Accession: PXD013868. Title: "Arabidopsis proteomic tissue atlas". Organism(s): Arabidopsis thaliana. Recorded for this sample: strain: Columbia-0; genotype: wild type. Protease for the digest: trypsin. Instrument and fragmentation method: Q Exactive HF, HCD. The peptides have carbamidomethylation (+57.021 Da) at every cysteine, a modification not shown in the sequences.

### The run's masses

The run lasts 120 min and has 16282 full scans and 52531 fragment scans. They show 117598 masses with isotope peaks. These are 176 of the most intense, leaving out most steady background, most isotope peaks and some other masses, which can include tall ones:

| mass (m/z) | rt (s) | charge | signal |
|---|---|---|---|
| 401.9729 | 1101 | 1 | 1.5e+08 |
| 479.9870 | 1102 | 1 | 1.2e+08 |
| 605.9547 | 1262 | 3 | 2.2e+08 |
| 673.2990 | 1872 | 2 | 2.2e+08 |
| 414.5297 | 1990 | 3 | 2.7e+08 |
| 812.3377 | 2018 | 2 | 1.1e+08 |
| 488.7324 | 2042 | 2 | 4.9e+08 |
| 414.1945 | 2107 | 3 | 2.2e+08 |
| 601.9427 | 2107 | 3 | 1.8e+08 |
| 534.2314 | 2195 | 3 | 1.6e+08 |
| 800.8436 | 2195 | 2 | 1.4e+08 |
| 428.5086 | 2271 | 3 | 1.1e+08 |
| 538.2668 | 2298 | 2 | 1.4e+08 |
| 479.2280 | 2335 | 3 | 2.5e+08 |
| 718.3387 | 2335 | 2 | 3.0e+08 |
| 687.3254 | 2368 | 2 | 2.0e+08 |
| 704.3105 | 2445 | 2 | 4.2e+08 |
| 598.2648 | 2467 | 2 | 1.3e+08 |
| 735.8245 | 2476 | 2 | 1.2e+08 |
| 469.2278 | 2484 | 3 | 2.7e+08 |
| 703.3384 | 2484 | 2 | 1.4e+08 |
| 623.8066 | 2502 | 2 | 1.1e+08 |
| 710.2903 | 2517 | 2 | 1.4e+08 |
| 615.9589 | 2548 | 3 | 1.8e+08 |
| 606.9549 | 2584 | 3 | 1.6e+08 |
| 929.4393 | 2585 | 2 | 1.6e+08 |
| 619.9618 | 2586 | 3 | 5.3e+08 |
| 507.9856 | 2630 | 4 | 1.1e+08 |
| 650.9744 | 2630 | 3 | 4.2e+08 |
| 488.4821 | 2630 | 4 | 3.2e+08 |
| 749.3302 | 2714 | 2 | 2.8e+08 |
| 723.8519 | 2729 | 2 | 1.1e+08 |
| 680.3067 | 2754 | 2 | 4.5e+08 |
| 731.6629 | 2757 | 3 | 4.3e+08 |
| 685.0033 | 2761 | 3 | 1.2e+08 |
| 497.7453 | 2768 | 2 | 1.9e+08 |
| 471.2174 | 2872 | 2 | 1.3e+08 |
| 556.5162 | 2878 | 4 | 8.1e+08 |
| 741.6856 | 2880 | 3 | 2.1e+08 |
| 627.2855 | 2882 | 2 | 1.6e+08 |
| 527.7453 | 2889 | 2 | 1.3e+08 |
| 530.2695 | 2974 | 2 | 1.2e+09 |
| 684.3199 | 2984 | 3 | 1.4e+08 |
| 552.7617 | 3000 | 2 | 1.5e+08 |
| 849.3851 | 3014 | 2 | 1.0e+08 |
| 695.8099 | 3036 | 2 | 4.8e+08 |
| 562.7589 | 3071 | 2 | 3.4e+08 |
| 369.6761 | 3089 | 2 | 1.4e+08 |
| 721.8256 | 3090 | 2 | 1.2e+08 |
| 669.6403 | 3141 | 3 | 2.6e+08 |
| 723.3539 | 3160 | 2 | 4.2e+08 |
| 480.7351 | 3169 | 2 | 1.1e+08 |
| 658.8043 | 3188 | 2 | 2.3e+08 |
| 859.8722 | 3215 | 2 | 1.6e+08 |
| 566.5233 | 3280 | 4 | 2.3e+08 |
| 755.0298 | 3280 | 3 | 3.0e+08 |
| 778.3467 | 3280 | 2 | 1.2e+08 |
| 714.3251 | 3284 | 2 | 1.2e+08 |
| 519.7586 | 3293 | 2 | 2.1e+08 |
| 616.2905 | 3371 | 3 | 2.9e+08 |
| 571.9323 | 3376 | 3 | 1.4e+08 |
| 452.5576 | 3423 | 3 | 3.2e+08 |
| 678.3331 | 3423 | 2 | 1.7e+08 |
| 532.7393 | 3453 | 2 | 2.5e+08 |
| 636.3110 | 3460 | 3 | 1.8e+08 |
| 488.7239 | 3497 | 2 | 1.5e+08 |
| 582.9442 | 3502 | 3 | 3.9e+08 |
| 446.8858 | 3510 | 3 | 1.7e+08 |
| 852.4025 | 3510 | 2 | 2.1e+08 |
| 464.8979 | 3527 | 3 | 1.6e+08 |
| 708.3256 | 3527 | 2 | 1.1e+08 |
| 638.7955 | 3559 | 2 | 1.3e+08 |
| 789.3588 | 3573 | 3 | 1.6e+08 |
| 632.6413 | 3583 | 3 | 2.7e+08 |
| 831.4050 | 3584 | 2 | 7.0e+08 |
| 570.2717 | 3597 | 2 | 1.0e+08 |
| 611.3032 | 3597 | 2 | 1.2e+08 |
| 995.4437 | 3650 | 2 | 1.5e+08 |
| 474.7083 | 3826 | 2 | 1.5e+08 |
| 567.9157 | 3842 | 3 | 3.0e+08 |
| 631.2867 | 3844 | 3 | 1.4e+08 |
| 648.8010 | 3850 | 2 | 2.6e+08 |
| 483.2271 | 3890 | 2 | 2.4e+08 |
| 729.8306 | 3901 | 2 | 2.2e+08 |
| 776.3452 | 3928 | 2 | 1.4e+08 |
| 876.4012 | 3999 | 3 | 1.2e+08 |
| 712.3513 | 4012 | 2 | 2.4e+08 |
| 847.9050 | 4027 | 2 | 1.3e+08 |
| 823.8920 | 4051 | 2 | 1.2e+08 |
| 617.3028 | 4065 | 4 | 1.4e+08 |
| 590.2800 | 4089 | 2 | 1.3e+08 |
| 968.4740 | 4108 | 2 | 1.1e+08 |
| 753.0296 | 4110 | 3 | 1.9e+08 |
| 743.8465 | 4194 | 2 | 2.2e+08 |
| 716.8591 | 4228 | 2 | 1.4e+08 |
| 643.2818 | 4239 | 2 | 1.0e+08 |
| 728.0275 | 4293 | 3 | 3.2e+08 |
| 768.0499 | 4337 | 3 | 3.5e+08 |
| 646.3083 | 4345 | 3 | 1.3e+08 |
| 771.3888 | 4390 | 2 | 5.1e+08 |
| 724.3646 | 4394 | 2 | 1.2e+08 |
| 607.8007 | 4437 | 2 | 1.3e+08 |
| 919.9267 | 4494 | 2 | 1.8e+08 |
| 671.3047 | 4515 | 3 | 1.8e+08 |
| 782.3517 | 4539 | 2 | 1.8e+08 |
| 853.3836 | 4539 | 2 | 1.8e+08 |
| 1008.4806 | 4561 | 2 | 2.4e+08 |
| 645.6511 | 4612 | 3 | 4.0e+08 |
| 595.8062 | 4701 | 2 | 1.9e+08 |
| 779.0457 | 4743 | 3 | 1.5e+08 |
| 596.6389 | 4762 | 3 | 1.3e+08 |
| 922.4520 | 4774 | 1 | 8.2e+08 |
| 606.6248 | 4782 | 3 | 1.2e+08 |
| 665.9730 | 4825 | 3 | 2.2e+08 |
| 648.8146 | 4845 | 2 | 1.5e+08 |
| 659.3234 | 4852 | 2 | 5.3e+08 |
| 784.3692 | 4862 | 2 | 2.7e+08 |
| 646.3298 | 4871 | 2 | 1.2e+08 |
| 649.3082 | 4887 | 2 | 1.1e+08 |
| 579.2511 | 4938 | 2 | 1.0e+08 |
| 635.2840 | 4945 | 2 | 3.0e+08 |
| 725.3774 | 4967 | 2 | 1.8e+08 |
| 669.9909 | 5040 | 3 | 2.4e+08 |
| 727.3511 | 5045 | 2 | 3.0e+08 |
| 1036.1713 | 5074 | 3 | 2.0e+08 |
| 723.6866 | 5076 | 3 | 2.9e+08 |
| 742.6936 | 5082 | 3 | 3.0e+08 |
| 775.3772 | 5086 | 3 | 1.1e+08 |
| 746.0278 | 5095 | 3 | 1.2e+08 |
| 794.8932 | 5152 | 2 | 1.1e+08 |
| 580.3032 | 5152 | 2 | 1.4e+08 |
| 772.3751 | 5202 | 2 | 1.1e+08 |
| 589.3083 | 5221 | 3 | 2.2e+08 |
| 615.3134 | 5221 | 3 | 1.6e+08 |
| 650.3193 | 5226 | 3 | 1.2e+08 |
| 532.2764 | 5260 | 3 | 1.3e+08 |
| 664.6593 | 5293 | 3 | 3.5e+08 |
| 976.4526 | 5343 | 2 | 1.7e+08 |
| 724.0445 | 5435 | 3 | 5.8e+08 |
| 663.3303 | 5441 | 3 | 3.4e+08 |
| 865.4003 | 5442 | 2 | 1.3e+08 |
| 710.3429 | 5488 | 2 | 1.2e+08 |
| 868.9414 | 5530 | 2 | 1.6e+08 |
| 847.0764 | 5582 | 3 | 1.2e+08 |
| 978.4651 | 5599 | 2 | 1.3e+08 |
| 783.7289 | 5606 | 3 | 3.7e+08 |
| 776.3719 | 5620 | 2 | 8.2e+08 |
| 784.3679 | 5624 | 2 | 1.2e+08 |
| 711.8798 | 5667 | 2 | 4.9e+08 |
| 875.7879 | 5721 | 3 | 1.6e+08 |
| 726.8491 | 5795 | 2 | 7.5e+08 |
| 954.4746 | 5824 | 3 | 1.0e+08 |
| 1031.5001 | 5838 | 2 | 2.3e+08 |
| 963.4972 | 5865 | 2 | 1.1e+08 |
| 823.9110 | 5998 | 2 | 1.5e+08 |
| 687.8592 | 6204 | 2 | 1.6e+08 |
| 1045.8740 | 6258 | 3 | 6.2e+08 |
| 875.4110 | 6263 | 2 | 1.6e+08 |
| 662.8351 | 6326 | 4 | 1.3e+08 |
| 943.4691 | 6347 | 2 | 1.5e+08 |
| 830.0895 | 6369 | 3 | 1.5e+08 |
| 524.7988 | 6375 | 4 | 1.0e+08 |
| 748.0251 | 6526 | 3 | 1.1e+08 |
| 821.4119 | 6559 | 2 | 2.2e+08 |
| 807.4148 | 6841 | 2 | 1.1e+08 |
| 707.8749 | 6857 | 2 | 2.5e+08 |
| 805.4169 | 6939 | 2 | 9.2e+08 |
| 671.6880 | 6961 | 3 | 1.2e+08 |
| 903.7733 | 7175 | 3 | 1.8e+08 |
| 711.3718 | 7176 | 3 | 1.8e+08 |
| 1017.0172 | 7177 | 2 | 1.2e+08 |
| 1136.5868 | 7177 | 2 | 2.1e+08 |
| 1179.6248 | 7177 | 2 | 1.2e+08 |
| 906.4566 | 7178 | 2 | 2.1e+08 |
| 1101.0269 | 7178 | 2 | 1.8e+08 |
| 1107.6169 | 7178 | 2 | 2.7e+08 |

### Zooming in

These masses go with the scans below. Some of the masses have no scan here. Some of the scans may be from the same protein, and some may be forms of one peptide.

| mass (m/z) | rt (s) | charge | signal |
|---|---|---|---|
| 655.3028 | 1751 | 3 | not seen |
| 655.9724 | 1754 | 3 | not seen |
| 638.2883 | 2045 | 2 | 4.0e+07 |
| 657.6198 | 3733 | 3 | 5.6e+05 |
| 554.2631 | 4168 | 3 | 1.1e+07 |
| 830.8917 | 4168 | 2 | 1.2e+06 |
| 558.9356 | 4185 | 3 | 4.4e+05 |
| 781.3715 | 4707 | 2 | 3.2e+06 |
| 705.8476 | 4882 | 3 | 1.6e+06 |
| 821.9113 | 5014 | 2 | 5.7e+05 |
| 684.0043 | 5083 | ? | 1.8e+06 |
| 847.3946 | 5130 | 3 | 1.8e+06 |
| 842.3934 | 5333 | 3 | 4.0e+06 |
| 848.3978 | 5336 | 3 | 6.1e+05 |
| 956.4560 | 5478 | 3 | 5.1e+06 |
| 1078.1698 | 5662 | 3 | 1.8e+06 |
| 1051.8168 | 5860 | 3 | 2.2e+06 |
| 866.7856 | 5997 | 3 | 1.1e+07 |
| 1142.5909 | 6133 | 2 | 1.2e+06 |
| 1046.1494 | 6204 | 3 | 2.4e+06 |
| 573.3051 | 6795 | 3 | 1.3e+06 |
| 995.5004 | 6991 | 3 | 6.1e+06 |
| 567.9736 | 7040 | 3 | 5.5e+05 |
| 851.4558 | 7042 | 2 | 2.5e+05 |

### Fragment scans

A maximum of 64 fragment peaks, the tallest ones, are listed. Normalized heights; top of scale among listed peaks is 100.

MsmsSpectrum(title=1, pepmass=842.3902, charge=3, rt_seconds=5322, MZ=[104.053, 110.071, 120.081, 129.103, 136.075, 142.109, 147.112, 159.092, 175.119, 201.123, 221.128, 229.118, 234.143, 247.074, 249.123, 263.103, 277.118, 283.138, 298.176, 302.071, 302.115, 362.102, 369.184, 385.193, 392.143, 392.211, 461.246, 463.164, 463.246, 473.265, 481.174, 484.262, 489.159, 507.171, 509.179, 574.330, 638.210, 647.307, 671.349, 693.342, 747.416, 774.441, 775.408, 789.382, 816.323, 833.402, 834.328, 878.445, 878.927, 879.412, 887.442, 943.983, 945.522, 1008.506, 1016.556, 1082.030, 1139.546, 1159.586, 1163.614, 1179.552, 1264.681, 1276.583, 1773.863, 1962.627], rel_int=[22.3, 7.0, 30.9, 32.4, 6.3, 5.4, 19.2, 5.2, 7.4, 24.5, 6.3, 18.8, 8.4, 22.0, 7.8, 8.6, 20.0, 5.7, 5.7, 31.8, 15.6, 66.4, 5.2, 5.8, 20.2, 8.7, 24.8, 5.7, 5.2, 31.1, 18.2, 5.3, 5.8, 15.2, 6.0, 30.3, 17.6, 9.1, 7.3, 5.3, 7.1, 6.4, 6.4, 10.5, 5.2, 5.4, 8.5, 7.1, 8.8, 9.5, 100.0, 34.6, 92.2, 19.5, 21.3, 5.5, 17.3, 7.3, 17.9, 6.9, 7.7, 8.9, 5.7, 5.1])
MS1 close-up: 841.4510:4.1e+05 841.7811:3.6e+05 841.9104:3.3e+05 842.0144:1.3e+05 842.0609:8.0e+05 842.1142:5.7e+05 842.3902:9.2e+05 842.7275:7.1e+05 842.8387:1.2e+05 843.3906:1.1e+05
Candidate: MDDFELPVTSIDHYNNGLASASK selected as M+1 0.99
Protein: E3 ubiquitin-protein ligase JMJ24 (JMJ24, F4HZD1)
Interpreted peaks:
- 104.053: imm. M
- 110.071: imm. H
- 120.081: imm. F
- 129.103: y1-18
- 136.075: imm. Y
- 147.112: y1
- 201.123: int(VT)
- 229.118: int(ID)
- 234.143: y2
- 247.074: b2
- 249.123: int(FE-28)
- 263.103: int(DF)
- 277.118: int(FE)
- 298.176: int(PVT)
- 362.102: b3
- 392.143: int(DFE)
- 392.211: y4
- 463.246: y5
- 481.174: a4
- 507.171: int(DDFE)
- 509.179: b4
- 638.210: b5
- 789.382: y15(2+)
- 878.445: y17-18(2+)
- 878.927: y17-17(2+)
- 887.442: y17(2+)
- 943.983: y18(2+)
- 1008.506: y19(2+)
- 1082.030: y20(2+)
- 1139.546: y21(2+)
- 1276.583: y12
- 1773.863: y17

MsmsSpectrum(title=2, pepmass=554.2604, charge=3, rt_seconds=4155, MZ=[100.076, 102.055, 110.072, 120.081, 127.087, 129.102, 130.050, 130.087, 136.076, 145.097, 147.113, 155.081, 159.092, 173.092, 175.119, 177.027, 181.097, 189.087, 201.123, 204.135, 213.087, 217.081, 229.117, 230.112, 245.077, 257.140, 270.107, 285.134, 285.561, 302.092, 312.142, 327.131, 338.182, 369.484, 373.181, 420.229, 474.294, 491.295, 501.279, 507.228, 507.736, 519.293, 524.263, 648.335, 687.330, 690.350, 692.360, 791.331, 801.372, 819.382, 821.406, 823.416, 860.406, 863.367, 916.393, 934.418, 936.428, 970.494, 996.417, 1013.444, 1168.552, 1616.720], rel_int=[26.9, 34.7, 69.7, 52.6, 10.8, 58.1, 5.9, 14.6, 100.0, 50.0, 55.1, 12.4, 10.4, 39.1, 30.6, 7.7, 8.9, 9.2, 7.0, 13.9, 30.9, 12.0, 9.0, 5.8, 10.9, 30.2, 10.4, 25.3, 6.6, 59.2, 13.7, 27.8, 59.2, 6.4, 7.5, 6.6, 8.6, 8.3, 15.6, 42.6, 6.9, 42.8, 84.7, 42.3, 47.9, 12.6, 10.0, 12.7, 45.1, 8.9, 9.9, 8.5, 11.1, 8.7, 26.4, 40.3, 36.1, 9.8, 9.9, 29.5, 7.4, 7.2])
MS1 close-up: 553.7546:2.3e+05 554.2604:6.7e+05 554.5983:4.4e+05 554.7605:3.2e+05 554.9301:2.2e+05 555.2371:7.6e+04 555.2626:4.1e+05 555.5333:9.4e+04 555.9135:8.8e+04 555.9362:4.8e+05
Candidate: KFGSVEPDNYWYR 0.90
Protein: hypothetical protein (AXX17_At2g03380, A0A178VYI8)
Interpreted peaks:
- 102.055: imm. E
- 120.081: imm. F
- 136.076: imm. Y
- 159.092: imm. W
- 175.119: y1
- 201.123: int(VE-28)
- 213.087: int(PD)
- 229.117: int(VE)
- 327.131: int(PDN)
- 338.182: y2
- 420.229: b4
- 491.295: a5
- 501.279: b5-18
- 507.228: y7(2+)
- 519.293: b5
- 524.263: y3
- 648.335: b6
- 687.330: y4
- 801.372: y5
- 860.406: b8
- 916.393: y6
- 996.417: y7-17
- 1013.444: y7

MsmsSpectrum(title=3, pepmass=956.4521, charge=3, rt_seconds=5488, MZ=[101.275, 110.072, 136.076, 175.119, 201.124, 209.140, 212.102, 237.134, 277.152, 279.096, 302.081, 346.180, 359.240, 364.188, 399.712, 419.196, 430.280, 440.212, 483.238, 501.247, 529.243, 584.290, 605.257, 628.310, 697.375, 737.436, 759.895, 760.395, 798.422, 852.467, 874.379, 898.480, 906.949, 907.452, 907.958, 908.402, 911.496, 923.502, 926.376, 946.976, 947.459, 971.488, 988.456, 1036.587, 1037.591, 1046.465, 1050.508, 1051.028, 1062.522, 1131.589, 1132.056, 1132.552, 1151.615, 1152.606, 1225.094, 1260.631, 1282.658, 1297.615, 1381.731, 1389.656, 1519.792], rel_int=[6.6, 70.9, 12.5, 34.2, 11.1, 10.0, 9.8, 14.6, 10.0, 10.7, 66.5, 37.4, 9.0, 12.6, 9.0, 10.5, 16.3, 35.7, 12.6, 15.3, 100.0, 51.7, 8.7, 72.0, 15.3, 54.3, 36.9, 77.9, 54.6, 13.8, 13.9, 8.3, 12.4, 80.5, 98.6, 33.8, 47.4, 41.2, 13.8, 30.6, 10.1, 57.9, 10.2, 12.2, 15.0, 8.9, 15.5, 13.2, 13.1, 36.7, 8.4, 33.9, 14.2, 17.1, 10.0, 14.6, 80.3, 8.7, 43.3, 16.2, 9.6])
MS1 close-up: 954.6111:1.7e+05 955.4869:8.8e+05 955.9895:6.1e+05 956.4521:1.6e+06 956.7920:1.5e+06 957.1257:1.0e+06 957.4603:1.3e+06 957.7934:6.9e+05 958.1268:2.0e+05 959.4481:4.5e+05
Candidate: LGTM(ox)GEYGTPNIDIEEGYITITHNGR 0.99
Protein: UDP-sulfoquinovose synthase, chloroplastic (SQD1, O48917)
Interpreted peaks:
- 110.072: imm. H
- 136.076: imm. Y
- 175.119: y1
- 346.180: y3
- 399.712: y7(2+)
- 419.196: b4
- 440.212: int(PNID)
- 483.238: y4
- 584.290: y5
- 605.257: b6
- 697.375: y6
- 798.422: y7
- 911.496: y8
- 926.376: b9
- 971.488: y17(2+)
- 1050.508: y19(2+)
- 1131.589: y10
- 1132.056: y20(2+)
- 1225.094: y22(2+)
- 1260.631: y11
- 1389.656: y12
Likely interfering peptide: DYIHVMDLADGHIAALR, charge 2, m/z 955.49; its peaks: b2 279.096, y3 359.240, y4 430.280, b4 529.243, b5 628.310, y7 737.436, y8 852.467, b7 874.379, y9 923.502, y10 1036.587, y11 1151.615, y12 1282.658, y13 1381.731

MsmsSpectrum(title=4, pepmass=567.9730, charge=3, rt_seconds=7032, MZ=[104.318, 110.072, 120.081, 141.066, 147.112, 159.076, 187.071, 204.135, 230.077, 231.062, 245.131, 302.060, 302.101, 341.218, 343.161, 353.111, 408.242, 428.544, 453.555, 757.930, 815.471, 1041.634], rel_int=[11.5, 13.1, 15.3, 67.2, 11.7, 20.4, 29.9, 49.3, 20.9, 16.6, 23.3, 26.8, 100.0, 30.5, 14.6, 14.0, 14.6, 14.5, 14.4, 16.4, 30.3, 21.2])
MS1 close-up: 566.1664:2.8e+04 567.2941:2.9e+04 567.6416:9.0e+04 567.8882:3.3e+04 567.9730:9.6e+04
Candidate: ADDNLMLLHTILFGK selected as M+1 0.90
Protein: DEK domain-containing chromatin-associated protein 2 (DEK2, Q84JB7)
Interpreted peaks:
- 110.072: imm. H
- 120.081: imm. F
- 147.112: y1
- 159.076: a2
- 187.071: b2
- 204.135: y2
- 230.077: int(DN)
- 231.062: int(DD)
- 245.131: int(LM)
- 302.101: b3
- 343.161: int(DNL)
- 408.242: y7(2+)
- 757.930: y13(2+)
- 815.471: y7
- 1041.634: y9

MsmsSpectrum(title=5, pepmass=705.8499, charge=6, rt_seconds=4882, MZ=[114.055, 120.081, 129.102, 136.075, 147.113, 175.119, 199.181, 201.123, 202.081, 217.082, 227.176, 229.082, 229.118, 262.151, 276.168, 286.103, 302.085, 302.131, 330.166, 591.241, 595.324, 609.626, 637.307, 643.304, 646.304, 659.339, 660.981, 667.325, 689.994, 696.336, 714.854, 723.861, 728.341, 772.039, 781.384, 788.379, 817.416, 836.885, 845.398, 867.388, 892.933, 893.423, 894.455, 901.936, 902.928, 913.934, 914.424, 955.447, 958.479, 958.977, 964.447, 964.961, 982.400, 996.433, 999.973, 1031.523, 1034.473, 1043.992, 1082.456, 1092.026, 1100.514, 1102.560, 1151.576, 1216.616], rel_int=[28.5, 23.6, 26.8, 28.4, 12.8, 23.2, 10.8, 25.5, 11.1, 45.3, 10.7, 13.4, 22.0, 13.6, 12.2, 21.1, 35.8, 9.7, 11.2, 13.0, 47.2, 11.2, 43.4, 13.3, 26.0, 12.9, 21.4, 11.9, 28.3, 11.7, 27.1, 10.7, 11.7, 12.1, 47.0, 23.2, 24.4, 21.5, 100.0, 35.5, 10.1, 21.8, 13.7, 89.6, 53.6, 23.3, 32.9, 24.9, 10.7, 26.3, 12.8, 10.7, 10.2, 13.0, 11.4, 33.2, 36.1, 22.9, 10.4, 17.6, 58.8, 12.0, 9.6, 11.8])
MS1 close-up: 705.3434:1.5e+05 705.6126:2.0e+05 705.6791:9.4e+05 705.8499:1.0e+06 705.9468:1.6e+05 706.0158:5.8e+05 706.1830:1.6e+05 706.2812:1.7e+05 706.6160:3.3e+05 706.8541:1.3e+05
Candidate: GLAHLHSNENM(ox)IHENLTASNILLDEQTNAHIADYGLSR selected as M+2 0.85
Protein: Probably inactive leucine-rich repeat receptor-like protein kinase IMK2 (IMK2, Q9SCT4)
Interpreted peaks:
- 136.075: imm. Y
- 175.119: y1
- 199.181: int(IL-28)
- 201.123: int(LS)
- 202.081: int(SN)
- 227.176: int(IL)
- 229.118: int(LD)
- 262.151: y2
- 595.324: y5
- 609.626: b16(3+)
- 643.304: b17(3+)
- 659.339: y12(2+)
- 667.325: b12(2+)
- 714.854: y13-17(2+)
- 781.384: y7
- 836.885: y15-17(2+)
- 845.398: y15(2+)
- 892.933: y16-18(2+)
- 893.423: y16-17(2+)
- 894.455: y8
- 901.936: y16(2+)
- 913.934: b16(2+)
- 955.447: b17-18(2+)
- 958.479: y17(2+)
- 958.977: y17(2+)+i
- 964.447: b17(2+)
- 999.973: b18(2+)
- 1031.523: y9
- 1034.473: b19-18(2+)
- 1100.514: b20(2+)
- 1102.560: y10
- 1216.616: y11

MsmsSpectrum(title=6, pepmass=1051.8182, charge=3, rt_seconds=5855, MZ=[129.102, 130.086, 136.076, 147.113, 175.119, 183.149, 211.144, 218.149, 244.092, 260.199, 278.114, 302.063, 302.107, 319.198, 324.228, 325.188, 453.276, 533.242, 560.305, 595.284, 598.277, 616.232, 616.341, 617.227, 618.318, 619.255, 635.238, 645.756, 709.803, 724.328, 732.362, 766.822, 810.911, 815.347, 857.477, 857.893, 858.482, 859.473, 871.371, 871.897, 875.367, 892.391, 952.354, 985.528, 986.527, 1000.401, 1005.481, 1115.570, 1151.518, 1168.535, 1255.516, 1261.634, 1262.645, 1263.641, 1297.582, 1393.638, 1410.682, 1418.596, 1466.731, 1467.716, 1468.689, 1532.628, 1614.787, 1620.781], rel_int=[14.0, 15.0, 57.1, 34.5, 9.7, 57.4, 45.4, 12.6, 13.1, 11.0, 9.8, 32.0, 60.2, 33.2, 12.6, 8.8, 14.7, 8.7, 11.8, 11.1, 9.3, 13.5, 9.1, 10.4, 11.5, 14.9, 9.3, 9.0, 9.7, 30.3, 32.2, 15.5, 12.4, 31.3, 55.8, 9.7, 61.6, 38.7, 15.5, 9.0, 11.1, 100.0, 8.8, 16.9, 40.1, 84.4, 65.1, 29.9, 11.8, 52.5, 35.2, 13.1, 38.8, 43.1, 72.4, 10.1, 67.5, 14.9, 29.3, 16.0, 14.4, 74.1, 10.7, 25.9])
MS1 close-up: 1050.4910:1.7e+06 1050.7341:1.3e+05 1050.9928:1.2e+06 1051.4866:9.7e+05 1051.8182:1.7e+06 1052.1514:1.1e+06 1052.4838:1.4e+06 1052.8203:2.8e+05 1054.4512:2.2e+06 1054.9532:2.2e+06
Candidate: HQDTLEM(ox)EPSAYNPIIEYLCNNGQTAK selected as M+1 0.99
Protein: Large ribosomal subunit protein mL102 (rPPR5) (At2g37230, Q9ZUU3)
Interpreted peaks:
- 129.102: y1-18
- 130.086: y1-17
- 136.076: imm. Y
- 147.113: y1
- 183.149: int(PI-28)
- 211.144: int(PI)
- 218.149: y2
- 244.092: int(QD)
- 278.114: int(YN)
- 319.198: y3
- 324.228: int(PII)
- 325.188: int(NPI)
- 595.284: b5
- 618.318: y6
- 619.255: b11-18(2+)
- 709.803: b12(2+)
- 724.328: b6
- 732.362: y7
- 766.822: b13(2+)
- 810.911: y14(2+)
- 815.347: b14(2+)
- 871.371: b7
- 871.897: b15(2+)
- 875.367: y8-17
- 892.391: y8
- 1000.401: b8
- 1005.481: y9
- 1151.518: y10-17
- 1168.535: y10
- 1255.516: b11
- 1297.582: y11
- 1393.638: y12-17
- 1410.682: y12
- 1418.596: b12
- 1532.628: b13
- 1620.781: y14

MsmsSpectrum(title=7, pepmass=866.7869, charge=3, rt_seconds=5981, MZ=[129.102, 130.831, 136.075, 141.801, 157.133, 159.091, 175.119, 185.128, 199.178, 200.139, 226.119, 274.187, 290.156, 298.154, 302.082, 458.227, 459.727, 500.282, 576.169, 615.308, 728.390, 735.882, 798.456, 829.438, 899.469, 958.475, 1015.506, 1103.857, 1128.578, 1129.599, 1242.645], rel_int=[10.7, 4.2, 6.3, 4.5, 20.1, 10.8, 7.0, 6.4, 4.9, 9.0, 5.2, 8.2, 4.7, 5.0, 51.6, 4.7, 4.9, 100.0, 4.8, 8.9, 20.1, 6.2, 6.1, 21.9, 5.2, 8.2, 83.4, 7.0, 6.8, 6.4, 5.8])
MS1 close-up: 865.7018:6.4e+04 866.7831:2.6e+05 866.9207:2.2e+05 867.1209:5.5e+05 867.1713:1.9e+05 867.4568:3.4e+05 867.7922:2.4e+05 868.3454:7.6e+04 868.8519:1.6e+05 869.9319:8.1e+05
Candidate: WKEQLLGSVDVTNIGETLDPEVR 0.99
Protein: Rho GDP-dissociation inhibitor 1 (GDI1, Q9SFC6)
Interpreted peaks:
- 159.091: imm. W
- 175.119: y1
- 274.187: y2
- 298.154: b2-17
- 500.282: y4
- 615.308: y5
- 728.390: y6
- 735.882: b13(2+)
- 798.456: b6
- 829.438: y7
- 958.475: y8
- 1015.506: y9
- 1128.578: y10
- 1242.645: y11

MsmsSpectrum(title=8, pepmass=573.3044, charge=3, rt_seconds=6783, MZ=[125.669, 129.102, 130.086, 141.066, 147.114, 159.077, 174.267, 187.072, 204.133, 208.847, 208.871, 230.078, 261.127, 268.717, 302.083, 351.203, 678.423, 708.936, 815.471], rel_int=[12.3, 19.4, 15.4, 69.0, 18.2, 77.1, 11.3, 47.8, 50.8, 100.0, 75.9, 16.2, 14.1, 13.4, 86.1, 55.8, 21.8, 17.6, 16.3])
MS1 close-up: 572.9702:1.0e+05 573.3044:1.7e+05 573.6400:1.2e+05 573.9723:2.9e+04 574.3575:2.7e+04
Candidate: ADDNLM(ox)LLHTILFGK selected as M+1 0.90
Protein: DEK domain-containing chromatin-associated protein 2 (DEK2, Q84JB7)
Interpreted peaks:
- 129.102: y1-18
- 130.086: y1-17
- 147.114: y1
- 159.077: a2
- 187.072: b2
- 204.133: y2
- 230.078: int(DN)
- 261.127: int(LM(ox))
- 351.203: y3
- 678.423: y6
- 815.471: y7

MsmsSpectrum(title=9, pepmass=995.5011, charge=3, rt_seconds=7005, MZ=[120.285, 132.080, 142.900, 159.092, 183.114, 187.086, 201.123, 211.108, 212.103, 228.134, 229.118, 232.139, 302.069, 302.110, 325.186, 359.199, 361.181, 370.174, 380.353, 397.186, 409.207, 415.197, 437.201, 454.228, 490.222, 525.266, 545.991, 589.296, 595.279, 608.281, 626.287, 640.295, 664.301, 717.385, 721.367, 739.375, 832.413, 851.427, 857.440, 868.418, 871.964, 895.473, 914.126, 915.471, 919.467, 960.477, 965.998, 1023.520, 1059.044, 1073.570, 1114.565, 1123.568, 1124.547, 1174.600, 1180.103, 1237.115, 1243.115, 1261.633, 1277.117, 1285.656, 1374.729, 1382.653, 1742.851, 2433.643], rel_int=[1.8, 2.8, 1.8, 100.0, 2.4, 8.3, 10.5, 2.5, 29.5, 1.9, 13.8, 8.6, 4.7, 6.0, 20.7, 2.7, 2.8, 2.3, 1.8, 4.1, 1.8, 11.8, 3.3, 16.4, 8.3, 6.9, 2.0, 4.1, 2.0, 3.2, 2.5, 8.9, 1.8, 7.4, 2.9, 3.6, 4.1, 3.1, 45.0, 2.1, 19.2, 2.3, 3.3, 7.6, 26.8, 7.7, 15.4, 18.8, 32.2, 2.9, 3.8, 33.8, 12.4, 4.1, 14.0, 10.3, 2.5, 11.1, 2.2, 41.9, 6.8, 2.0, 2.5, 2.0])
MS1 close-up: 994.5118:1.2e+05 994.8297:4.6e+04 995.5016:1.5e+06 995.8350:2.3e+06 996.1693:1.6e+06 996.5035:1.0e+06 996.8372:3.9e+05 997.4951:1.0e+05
Candidate: EVWPNLEADTSPSALLSTLQDKVEEGR 0.99
Protein: hypothetical protein (AXX17_At2g03380, A0A178VYI8)
Interpreted peaks:
- 159.092: imm. W
- 201.123: a2
- 211.108: b2-18
- 212.103: int(PN)
- 228.134: int(NL)
- 229.118: b2
- 232.139: y2
- 325.186: int(PNL)
- 359.199: y6(2+)
- 361.181: y3
- 397.186: b3-18
- 415.197: b3
- 454.228: int(PNLE)
- 490.222: y4
- 525.266: int(PNLEA)
- 589.296: y5
- 608.281: b5-18
- 626.287: b5
- 640.295: int(PNLEAD)
- 717.385: y6
- 721.367: b6-18
- 739.375: b6
- 832.413: y7
- 857.440: y24(3+)
- 868.418: b7
- 871.964: y16(2+)
- 915.471: y17(2+)
- 960.477: y8
- 965.998: y18(2+)
- 1023.520: y19(2+)
- 1059.044: y20(2+)
- 1073.570: y9
- 1114.565: y21-18(2+)
- 1123.568: y21(2+)
- 1174.600: y10
- 1180.103: y22(2+)
- 1237.115: y23(2+)
- 1261.633: y11
- 1277.117: y24-17(2+)
- 1285.656: y24(2+)
- 1374.729: y12

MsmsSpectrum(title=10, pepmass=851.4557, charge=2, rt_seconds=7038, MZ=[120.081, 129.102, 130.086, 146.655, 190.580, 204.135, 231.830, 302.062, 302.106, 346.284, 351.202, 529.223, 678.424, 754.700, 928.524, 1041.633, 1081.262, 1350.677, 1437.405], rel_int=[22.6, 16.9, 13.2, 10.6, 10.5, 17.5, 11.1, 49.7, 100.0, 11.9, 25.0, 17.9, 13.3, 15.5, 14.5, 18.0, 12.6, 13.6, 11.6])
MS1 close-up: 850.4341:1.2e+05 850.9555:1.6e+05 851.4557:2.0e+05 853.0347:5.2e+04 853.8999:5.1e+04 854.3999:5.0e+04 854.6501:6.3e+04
Candidate: ADDNLMLLHTILFGK selected as M+1 0.90
Protein: DEK domain-containing chromatin-associated protein 2 (DEK2, Q84JB7)
Interpreted peaks:
- 120.081: imm. F
- 129.102: y1-18
- 130.086: y1-17
- 204.135: y2
- 351.202: y3
- 529.223: b5
- 678.424: y6
- 1041.633: y9

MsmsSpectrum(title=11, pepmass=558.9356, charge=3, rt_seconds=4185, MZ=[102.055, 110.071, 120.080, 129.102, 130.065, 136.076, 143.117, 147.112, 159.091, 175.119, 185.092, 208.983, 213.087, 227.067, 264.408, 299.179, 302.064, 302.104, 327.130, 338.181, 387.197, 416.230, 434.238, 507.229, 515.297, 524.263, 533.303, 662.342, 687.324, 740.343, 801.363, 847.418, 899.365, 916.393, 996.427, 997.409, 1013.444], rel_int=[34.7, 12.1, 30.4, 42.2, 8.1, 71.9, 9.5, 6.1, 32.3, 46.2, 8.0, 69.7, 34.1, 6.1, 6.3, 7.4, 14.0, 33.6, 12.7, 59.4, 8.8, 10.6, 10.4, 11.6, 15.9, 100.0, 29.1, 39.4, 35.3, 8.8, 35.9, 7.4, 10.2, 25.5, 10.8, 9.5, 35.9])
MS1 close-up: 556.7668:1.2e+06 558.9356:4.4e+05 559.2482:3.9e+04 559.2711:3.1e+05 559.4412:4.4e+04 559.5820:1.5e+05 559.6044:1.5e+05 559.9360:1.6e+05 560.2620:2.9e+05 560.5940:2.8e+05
Candidate: KFGTVEPDNYWYR 0.99
Protein: a variant or close relative of hypothetical protein (AXX17_At2g03380, A0A178VYI8)
Interpreted peaks:
- 102.055: imm. E
- 120.080: imm. F
- 136.076: imm. Y
- 159.091: imm. W
- 175.119: y1
- 185.092: int(PD-28)
- 213.087: int(PD)
- 327.130: int(PDN)
- 338.181: y2
- 416.230: b4-18
- 434.238: b4
- 507.229: y7(2+)
- 515.297: b5-18
- 524.263: y3
- 533.303: b5
- 662.342: b6
- 687.324: y4
- 801.363: y5
- 899.365: y6-17
- 916.393: y6
- 996.427: y7-17
- 1013.444: y7

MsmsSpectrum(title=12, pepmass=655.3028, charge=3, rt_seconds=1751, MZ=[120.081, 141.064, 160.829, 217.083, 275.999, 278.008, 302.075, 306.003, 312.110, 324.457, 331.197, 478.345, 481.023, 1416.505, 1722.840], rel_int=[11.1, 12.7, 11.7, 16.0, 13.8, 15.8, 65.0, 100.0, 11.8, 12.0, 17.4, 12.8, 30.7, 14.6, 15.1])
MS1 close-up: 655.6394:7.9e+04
Candidate: TDTDDEKDEVEVEKPSK 0.60
Protein: DEK domain-containing chromatin-associated protein 2 (DEK2, Q84JB7), if the peptide is right
Interpreted peaks:
- 217.083: b2
- 331.197: y3

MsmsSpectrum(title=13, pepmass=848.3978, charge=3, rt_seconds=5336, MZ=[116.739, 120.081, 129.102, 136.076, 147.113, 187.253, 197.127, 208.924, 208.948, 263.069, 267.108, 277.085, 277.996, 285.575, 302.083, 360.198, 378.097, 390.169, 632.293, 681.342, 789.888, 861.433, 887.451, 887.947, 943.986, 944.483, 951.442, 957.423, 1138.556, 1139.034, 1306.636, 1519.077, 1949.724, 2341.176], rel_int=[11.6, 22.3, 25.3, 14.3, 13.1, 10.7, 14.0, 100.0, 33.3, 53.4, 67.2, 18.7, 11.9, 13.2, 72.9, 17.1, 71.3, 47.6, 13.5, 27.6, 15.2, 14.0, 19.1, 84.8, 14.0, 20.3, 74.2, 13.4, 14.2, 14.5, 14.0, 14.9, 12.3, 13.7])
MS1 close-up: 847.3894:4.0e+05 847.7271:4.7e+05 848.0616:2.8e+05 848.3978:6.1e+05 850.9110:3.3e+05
Candidate: M(ox)DDFELPVTSIDHYNNGLASASK selected as M+3 0.85
Protein: E3 ubiquitin-protein ligase JMJ24 (JMJ24, F4HZD1)
Interpreted peaks:
- 120.081: imm. F
- 129.102: y1-18
- 136.076: imm. Y
- 147.113: y1
- 263.069: b2
- 378.097: b3
- 861.433: y9
- 887.451: y17(2+)
- 887.947: y17(2+)+i
- 943.986: y18(2+)
- 944.483: y18(2+)+i

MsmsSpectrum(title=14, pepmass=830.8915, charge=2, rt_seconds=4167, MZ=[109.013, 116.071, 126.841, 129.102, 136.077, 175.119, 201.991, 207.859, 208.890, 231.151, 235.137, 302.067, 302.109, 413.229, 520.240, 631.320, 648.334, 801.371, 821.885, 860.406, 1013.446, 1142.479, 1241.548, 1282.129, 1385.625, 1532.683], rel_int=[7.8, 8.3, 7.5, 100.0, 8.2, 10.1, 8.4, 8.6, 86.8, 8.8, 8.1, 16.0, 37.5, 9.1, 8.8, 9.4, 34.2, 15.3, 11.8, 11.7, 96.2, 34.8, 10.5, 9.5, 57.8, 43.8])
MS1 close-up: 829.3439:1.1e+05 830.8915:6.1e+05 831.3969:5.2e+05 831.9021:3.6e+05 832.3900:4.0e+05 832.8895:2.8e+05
Same neutral mass as scan 2, in a different charge state and at about the same time. Recurring here: that scan's b6, b8, y1, y5 and y7.
Candidate: KFGSVEPDNYWYR 0.99
Protein: hypothetical protein (AXX17_At2g03380, A0A178VYI8)
Interpreted peaks:
- 136.077: imm. Y
- 175.119: y1
- 631.320: b6-17
- 648.334: b6
- 801.371: y5
- 821.885: prec-18(2+)
- 860.406: b8
- 1013.446: y7
- 1142.479: y8
- 1241.548: y9
- 1385.625: y11
- 1532.683: y12

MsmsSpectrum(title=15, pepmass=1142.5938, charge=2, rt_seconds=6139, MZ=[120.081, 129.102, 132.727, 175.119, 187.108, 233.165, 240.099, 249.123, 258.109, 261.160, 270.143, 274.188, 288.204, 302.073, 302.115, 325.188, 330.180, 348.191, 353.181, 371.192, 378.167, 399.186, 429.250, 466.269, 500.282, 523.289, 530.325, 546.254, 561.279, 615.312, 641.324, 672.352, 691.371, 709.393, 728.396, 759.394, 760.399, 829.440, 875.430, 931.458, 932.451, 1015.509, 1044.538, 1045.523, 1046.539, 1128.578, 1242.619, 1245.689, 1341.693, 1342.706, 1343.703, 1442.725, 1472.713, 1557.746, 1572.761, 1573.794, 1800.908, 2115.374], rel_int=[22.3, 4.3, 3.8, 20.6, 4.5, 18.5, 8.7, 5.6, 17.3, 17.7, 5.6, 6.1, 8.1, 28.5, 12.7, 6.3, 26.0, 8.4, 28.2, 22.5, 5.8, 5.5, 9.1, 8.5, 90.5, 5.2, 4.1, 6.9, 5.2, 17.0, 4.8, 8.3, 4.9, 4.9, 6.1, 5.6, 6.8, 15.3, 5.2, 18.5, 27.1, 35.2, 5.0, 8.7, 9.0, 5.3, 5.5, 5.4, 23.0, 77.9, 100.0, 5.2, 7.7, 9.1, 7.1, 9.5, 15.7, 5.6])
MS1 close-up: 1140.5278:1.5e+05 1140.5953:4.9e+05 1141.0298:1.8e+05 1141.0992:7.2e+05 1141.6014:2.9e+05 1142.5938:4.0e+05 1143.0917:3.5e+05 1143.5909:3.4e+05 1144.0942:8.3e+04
Against scan 7, this peptide measures about 314.17 Da lighter. Recurring here: scan 7's y2, y4, y5, y6, y7, y9, y10 and y11.
Candidate: EQLLGSVDVTNIGETLDPEVR 0.90
Protein: Rho GDP-dissociation inhibitor 1 (GDI1, Q9SFC6)
Interpreted peaks:
- 175.119: y1
- 187.108: int(SV)
- 240.099: b2-18
- 258.109: b2
- 274.188: y2
- 353.181: b3-18
- 371.192: b3
- 466.269: b4-18
- 500.282: y4
- 523.289: b5-18
- 615.312: y5
- 672.352: y12(2+)
- 709.393: b7-18
- 728.396: y6
- 829.440: y7
- 1015.509: y9
- 1128.578: y10
- 1242.619: y11
- 1343.703: y12
- 1442.725: y13
- 1557.746: y14
- 1800.908: y17

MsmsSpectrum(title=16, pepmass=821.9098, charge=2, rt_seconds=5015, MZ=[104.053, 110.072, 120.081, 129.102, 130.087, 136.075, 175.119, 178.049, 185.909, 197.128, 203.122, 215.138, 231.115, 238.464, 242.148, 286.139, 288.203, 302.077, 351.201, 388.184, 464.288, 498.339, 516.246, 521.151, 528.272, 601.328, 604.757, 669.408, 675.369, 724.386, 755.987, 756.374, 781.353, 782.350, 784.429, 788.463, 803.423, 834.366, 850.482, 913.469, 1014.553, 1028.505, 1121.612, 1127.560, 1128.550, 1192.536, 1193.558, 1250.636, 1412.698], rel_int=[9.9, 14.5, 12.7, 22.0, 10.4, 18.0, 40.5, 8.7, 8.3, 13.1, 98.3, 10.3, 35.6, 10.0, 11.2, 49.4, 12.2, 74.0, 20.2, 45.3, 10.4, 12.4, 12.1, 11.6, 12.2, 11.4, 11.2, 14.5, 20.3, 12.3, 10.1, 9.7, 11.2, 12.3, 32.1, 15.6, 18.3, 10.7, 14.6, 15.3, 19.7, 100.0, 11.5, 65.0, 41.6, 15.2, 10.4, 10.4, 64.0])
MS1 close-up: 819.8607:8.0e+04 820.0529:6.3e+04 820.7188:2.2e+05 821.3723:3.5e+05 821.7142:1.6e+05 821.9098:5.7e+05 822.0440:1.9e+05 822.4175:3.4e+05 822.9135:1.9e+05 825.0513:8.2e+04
Candidate: MVN(deam)GLVDEDGNPLLR 0.98
Protein: DEAD-box ATP-dependent RNA helicase 22 (RH22, Q944S1)
Interpreted peaks:
- 104.053: imm. M
- 175.119: y1
- 203.122: a2
- 231.115: b2
- 286.139: int(N(deam)GL)
- 288.203: y2
- 498.339: y4
- 516.246: b5
- 669.408: y6
- 784.429: y7
- 913.469: y8
- 1028.505: y9
- 1127.560: y10
- 1412.698: y13

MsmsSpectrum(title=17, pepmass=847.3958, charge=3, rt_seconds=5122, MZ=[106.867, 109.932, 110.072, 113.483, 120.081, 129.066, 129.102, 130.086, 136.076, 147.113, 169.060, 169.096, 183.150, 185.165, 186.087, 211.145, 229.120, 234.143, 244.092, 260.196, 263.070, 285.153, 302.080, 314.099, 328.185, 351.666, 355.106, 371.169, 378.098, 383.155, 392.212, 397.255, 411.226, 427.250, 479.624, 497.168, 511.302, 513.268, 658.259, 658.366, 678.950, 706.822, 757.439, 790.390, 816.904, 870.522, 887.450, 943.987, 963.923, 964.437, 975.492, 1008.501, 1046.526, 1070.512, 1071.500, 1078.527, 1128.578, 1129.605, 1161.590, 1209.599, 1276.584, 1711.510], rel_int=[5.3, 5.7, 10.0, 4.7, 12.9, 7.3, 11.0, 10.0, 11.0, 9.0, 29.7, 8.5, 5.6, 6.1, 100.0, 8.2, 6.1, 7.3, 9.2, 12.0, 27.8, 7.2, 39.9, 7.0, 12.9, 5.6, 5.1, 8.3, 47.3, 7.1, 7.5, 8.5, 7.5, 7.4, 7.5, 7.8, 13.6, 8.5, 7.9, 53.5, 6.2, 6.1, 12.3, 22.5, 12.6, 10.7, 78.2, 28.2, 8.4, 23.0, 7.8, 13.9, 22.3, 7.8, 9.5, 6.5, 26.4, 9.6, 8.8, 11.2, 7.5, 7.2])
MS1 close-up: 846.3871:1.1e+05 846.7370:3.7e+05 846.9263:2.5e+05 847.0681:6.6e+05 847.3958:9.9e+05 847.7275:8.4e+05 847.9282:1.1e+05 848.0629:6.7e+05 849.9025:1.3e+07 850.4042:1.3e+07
Candidate: M(ox)DDFELPVTSIDHYNNGLASASK 0.90
Protein: E3 ubiquitin-protein ligase JMJ24 (JMJ24, F4HZD1)
Interpreted peaks:
- 110.072: imm. H
- 120.081: imm. F
- 129.102: y1-18
- 130.086: y1-17
- 136.076: imm. Y
- 147.113: y1
- 234.143: y2
- 263.070: b2
- 314.099: b3-64
- 378.098: b3
- 392.212: y4
- 887.450: y17(2+)
- 943.987: y18(2+)
- 1008.501: y19(2+)
- 1276.584: y12

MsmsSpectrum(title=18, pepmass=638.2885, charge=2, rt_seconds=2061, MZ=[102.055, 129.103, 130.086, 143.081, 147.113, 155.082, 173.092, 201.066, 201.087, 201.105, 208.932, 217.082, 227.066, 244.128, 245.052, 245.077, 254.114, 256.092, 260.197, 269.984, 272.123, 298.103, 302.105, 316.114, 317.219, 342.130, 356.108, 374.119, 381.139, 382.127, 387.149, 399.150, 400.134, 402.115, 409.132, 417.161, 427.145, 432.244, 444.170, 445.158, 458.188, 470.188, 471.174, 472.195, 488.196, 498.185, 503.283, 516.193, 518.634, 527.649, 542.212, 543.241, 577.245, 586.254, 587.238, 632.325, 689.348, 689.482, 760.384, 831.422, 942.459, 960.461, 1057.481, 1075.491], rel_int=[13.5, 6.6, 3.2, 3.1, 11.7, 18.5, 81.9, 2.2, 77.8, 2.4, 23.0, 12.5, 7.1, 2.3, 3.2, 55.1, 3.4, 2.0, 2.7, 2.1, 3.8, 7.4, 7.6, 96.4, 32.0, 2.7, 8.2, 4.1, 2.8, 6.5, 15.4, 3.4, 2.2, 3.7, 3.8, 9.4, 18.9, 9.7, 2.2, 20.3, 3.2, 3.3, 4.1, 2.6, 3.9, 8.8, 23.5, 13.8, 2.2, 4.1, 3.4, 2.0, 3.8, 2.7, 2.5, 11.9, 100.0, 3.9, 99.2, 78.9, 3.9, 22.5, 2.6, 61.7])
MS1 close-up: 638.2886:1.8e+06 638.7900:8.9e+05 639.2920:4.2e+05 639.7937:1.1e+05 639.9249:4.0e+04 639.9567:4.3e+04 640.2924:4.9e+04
Candidate: AEDEAAGEADGLK 0.99
Protein: Calnexin homolog 2 (At5g07340, Q38798)
Interpreted peaks:
- 102.055: imm. E
- 129.103: y1-18
- 130.086: y1-17
- 143.081: int(AA)
- 147.113: y1
- 173.092: a2
- 201.087: b2
- 217.082: int(ED-28)
- 227.066: int(ED-18)
- 245.077: int(ED)
- 254.114: int(EAA-18)
- 260.197: y2
- 272.123: int(EAA)
- 298.103: b3-18
- 316.114: b3
- 317.219: y3
- 356.108: int(EDE-18)
- 374.119: int(EDE)
- 387.149: int(DEAA)
- 417.161: a4
- 427.145: b4-18
- 432.244: y4
- 445.158: b4
- 488.196: a5
- 498.185: b5-18
- 503.283: y5
- 516.193: b5
- 632.325: y6
- 689.348: y7
- 760.384: y8
- 831.422: y9
- 942.459: y10-18
- 960.461: y10
- 1057.481: y11-18
- 1075.491: y11

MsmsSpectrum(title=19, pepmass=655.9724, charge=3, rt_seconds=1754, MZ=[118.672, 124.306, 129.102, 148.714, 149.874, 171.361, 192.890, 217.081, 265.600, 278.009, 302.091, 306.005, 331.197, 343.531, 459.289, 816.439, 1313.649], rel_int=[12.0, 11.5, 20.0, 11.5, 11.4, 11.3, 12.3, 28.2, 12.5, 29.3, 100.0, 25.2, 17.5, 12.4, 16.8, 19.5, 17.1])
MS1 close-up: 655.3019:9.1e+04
Candidate: TDTDDEKDEVEVEKPSK selected as M+2 0.90
Protein: DEK domain-containing chromatin-associated protein 2 (DEK2, Q84JB7)
Interpreted peaks:
- 129.102: y1-18
- 217.081: b2
- 331.197: y3
- 459.289: y4
- 816.439: y7

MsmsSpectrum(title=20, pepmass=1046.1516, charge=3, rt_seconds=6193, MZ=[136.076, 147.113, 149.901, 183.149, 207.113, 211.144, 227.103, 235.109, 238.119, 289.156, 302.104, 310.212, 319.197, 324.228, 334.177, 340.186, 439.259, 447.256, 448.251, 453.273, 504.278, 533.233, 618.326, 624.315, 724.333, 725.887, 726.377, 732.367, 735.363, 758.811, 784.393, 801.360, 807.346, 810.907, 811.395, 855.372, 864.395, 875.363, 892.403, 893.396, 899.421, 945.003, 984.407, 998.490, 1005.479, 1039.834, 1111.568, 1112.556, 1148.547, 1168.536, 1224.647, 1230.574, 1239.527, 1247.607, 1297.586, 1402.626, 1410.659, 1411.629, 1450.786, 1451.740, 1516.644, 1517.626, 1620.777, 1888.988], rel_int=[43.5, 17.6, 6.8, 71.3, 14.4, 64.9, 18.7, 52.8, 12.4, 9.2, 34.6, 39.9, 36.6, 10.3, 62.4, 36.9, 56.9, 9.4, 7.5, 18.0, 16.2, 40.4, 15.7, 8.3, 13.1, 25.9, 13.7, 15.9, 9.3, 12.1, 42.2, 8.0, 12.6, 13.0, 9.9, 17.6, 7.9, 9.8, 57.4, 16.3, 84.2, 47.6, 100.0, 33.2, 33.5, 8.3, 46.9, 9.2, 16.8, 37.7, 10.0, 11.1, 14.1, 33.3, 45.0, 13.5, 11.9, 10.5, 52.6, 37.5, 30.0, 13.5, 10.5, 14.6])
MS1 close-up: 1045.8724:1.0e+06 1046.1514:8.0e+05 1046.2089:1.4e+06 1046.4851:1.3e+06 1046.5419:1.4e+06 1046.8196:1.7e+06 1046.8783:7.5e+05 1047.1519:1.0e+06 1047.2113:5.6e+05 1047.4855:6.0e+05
Candidate: HQDTLEMEPSAYNPIIEYLCNNGQTAK 0.99
Protein: Large ribosomal subunit protein mL102 (rPPR5) (At2g37230, Q9ZUU3)
Interpreted peaks:
- 136.076: imm. Y
- 147.113: y1
- 319.197: y3
- 324.228: int(PII)
- 447.256: y4
- 453.273: int(PIIE)
- 504.278: y5
- 533.233: int(PSAYN)
- 618.326: y6
- 724.333: b6
- 732.367: y7
- 758.811: b13(2+)
- 807.346: b14(2+)
- 810.907: y14(2+)
- 855.372: b7
- 875.363: y8-17
- 892.403: y8
- 984.407: b8
- 1005.479: y9
- 1168.536: y10
- 1239.527: b11
- 1297.586: y11
- 1410.659: y12
- 1516.644: b13
- 1620.777: y14
Likely interfering peptide: YAVICQENGLVPIVEPEILVDGSHDIQK, charge 3, m/z 1045.87; its peaks: b2 235.109, b3 334.177, y7 784.393, b7 864.395, y8 899.421, y9 998.490, y10 1111.568, b10 1148.547, b11 1247.607

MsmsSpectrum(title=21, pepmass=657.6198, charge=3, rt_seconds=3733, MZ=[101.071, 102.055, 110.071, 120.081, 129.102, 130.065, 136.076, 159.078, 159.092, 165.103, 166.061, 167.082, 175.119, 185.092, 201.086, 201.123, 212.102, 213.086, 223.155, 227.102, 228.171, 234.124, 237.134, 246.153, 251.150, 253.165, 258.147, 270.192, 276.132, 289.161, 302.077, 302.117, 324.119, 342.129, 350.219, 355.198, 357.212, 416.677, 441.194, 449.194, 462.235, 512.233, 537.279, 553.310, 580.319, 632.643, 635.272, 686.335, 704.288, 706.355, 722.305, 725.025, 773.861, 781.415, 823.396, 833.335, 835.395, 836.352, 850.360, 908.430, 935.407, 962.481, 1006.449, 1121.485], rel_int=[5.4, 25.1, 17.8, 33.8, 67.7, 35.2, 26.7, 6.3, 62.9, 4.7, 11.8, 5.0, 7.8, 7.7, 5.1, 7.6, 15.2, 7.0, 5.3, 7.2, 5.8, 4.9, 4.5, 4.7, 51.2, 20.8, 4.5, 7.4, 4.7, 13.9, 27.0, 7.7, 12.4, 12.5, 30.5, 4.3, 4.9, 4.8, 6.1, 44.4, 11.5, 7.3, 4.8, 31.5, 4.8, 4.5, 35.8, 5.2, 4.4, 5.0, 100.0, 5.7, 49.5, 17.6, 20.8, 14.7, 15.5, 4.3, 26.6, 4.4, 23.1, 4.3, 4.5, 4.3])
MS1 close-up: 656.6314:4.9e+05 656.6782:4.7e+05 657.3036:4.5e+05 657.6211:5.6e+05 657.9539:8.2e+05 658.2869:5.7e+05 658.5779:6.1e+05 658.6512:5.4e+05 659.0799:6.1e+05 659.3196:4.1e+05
Candidate: VKEYNGEDWQSWCNR 0.99
Protein: hypothetical protein (AT9943_LOCUS5896, A0A7G2EA08)
Interpreted peaks:
- 101.071: imm. Q
- 102.055: imm. E
- 136.076: imm. Y
- 159.092: imm. W
- 175.119: y1
- 228.171: b2
- 289.161: y2
- 357.212: b3
- 416.677: y6-18(2+)
- 449.194: y3
- 635.272: y4
- 704.288: y5-18
- 722.305: y5
- 833.335: y6-17
- 850.360: y6
- 935.407: b8
- 1121.485: b9

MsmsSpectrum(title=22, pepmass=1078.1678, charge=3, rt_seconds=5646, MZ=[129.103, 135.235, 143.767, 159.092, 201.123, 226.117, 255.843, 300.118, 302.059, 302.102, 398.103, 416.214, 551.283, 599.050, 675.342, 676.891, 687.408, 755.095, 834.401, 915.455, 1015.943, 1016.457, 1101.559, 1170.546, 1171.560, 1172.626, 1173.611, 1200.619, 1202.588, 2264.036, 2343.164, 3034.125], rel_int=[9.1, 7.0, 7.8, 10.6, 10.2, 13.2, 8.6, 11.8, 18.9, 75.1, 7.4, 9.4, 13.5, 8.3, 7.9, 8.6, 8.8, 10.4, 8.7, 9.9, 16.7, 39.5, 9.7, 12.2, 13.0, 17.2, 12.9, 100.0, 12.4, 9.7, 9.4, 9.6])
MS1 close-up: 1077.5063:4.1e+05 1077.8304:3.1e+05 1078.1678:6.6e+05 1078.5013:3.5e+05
Candidate: YLRPQEAGWVPQGFDNDSPYSIM(ox)FGPDK selected as M+2 0.60
Protein: Calnexin homolog 2 (At5g07340, Q38798), if the peptide is right
Interpreted peaks:
- 129.103: y1-18
- 159.092: imm. W
- 300.118: int(DSP)
- 416.214: y4
- 551.283: b9(2+)
- 915.455: b8
- 1015.943: y18(2+)
- 1101.559: b9
- 1170.546: y10
- 1171.560: y10+i
- 1172.626: a10
- 1200.619: b10

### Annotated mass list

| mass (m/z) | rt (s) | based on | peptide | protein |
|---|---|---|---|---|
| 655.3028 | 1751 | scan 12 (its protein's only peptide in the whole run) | TDTDDEKDEVEVEKPSK (uncertain) | DEK2, if the peptide is right (rests on one peptide) |
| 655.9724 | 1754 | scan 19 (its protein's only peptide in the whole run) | TDTDDEKDEVEVEKPSK selected as M+2 | DEK2 (rests on one peptide) |
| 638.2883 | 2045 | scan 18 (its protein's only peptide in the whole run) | AEDEAAGEADGLK | At5g07340 (rests on one peptide) |
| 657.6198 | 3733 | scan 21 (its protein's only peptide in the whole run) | VKEYNGEDWQSWCNR | hypothetical protein (A0A7G2EA08) (rests on one peptide) |
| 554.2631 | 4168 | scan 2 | KFGSVEPDNYWYR | hypothetical protein (A0A178VYI8) |
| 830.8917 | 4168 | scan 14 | KFGSVEPDNYWYR | hypothetical protein (A0A178VYI8) |
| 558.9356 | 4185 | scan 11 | KFGTVEPDNYWYR | a variant or close relative of hypothetical protein (A0A178VYI8) |
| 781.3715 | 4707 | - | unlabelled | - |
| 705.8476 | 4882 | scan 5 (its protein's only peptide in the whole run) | GLAHLHSNENM(ox)IHENLTASNILLDEQTNAHIADYGLSR selected as M+2 | IMK2 (rests on one peptide) |
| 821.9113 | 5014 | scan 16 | MVN(deam)GLVDEDGNPLLR | RH22 |
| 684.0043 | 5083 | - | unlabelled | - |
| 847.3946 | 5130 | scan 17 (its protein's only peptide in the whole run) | M(ox)DDFELPVTSIDHYNNGLASASK | JMJ24 (rests on one peptide) |
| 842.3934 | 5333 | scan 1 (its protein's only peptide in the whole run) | MDDFELPVTSIDHYNNGLASASK selected as M+1 | JMJ24 (rests on one peptide) |
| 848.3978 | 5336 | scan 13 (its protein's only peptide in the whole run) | M(ox)DDFELPVTSIDHYNNGLASASK selected as M+3 | JMJ24 (rests on one peptide) |
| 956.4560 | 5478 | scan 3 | LGTM(ox)GEYGTPNIDIEEGYITITHNGR | SQD1 |
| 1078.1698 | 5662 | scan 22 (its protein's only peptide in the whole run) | YLRPQEAGWVPQGFDNDSPYSIM(ox)FGPDK selected as M+2 (uncertain) | At5g07340, if the peptide is right (rests on one peptide) |
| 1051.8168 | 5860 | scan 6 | HQDTLEM(ox)EPSAYNPIIEYLCNNGQTAK selected as M+1 | At2g37230 |
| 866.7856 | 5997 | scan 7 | WKEQLLGSVDVTNIGETLDPEVR | GDI1 |
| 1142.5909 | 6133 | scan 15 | EQLLGSVDVTNIGETLDPEVR | GDI1 |
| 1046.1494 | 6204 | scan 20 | HQDTLEMEPSAYNPIIEYLCNNGQTAK | At2g37230 |
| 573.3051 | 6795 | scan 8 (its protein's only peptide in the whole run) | ADDNLM(ox)LLHTILFGK selected as M+1 | DEK2 (rests on one peptide) |
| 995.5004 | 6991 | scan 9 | EVWPNLEADTSPSALLSTLQDKVEEGR | hypothetical protein (A0A178VYI8) |
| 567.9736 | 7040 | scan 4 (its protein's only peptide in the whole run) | ADDNLMLLHTILFGK selected as M+1 | DEK2 (rests on one peptide) |
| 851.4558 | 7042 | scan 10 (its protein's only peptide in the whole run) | ADDNLMLLHTILFGK selected as M+1 | DEK2 (rests on one peptide) |

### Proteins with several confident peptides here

- Scans 2, 9, 11 and 14: 3 peptides of hypothetical protein (AXX17_At2g03380, A0A178VYI8) or of its close relatives.
- Scans 4, 8, 10 and 19: 2 peptides of DEK domain-containing chromatin-associated protein 2 (DEK2, Q84JB7). These scans cover residues 150-164 and 322-338 of its 530 residues. Scan 12 may belong here too.
- Scans 7 and 15: 2 peptides of Rho GDP-dissociation inhibitor 1 (GDI1, Q9SFC6). These scans cover residues 86-108 of its 240 residues.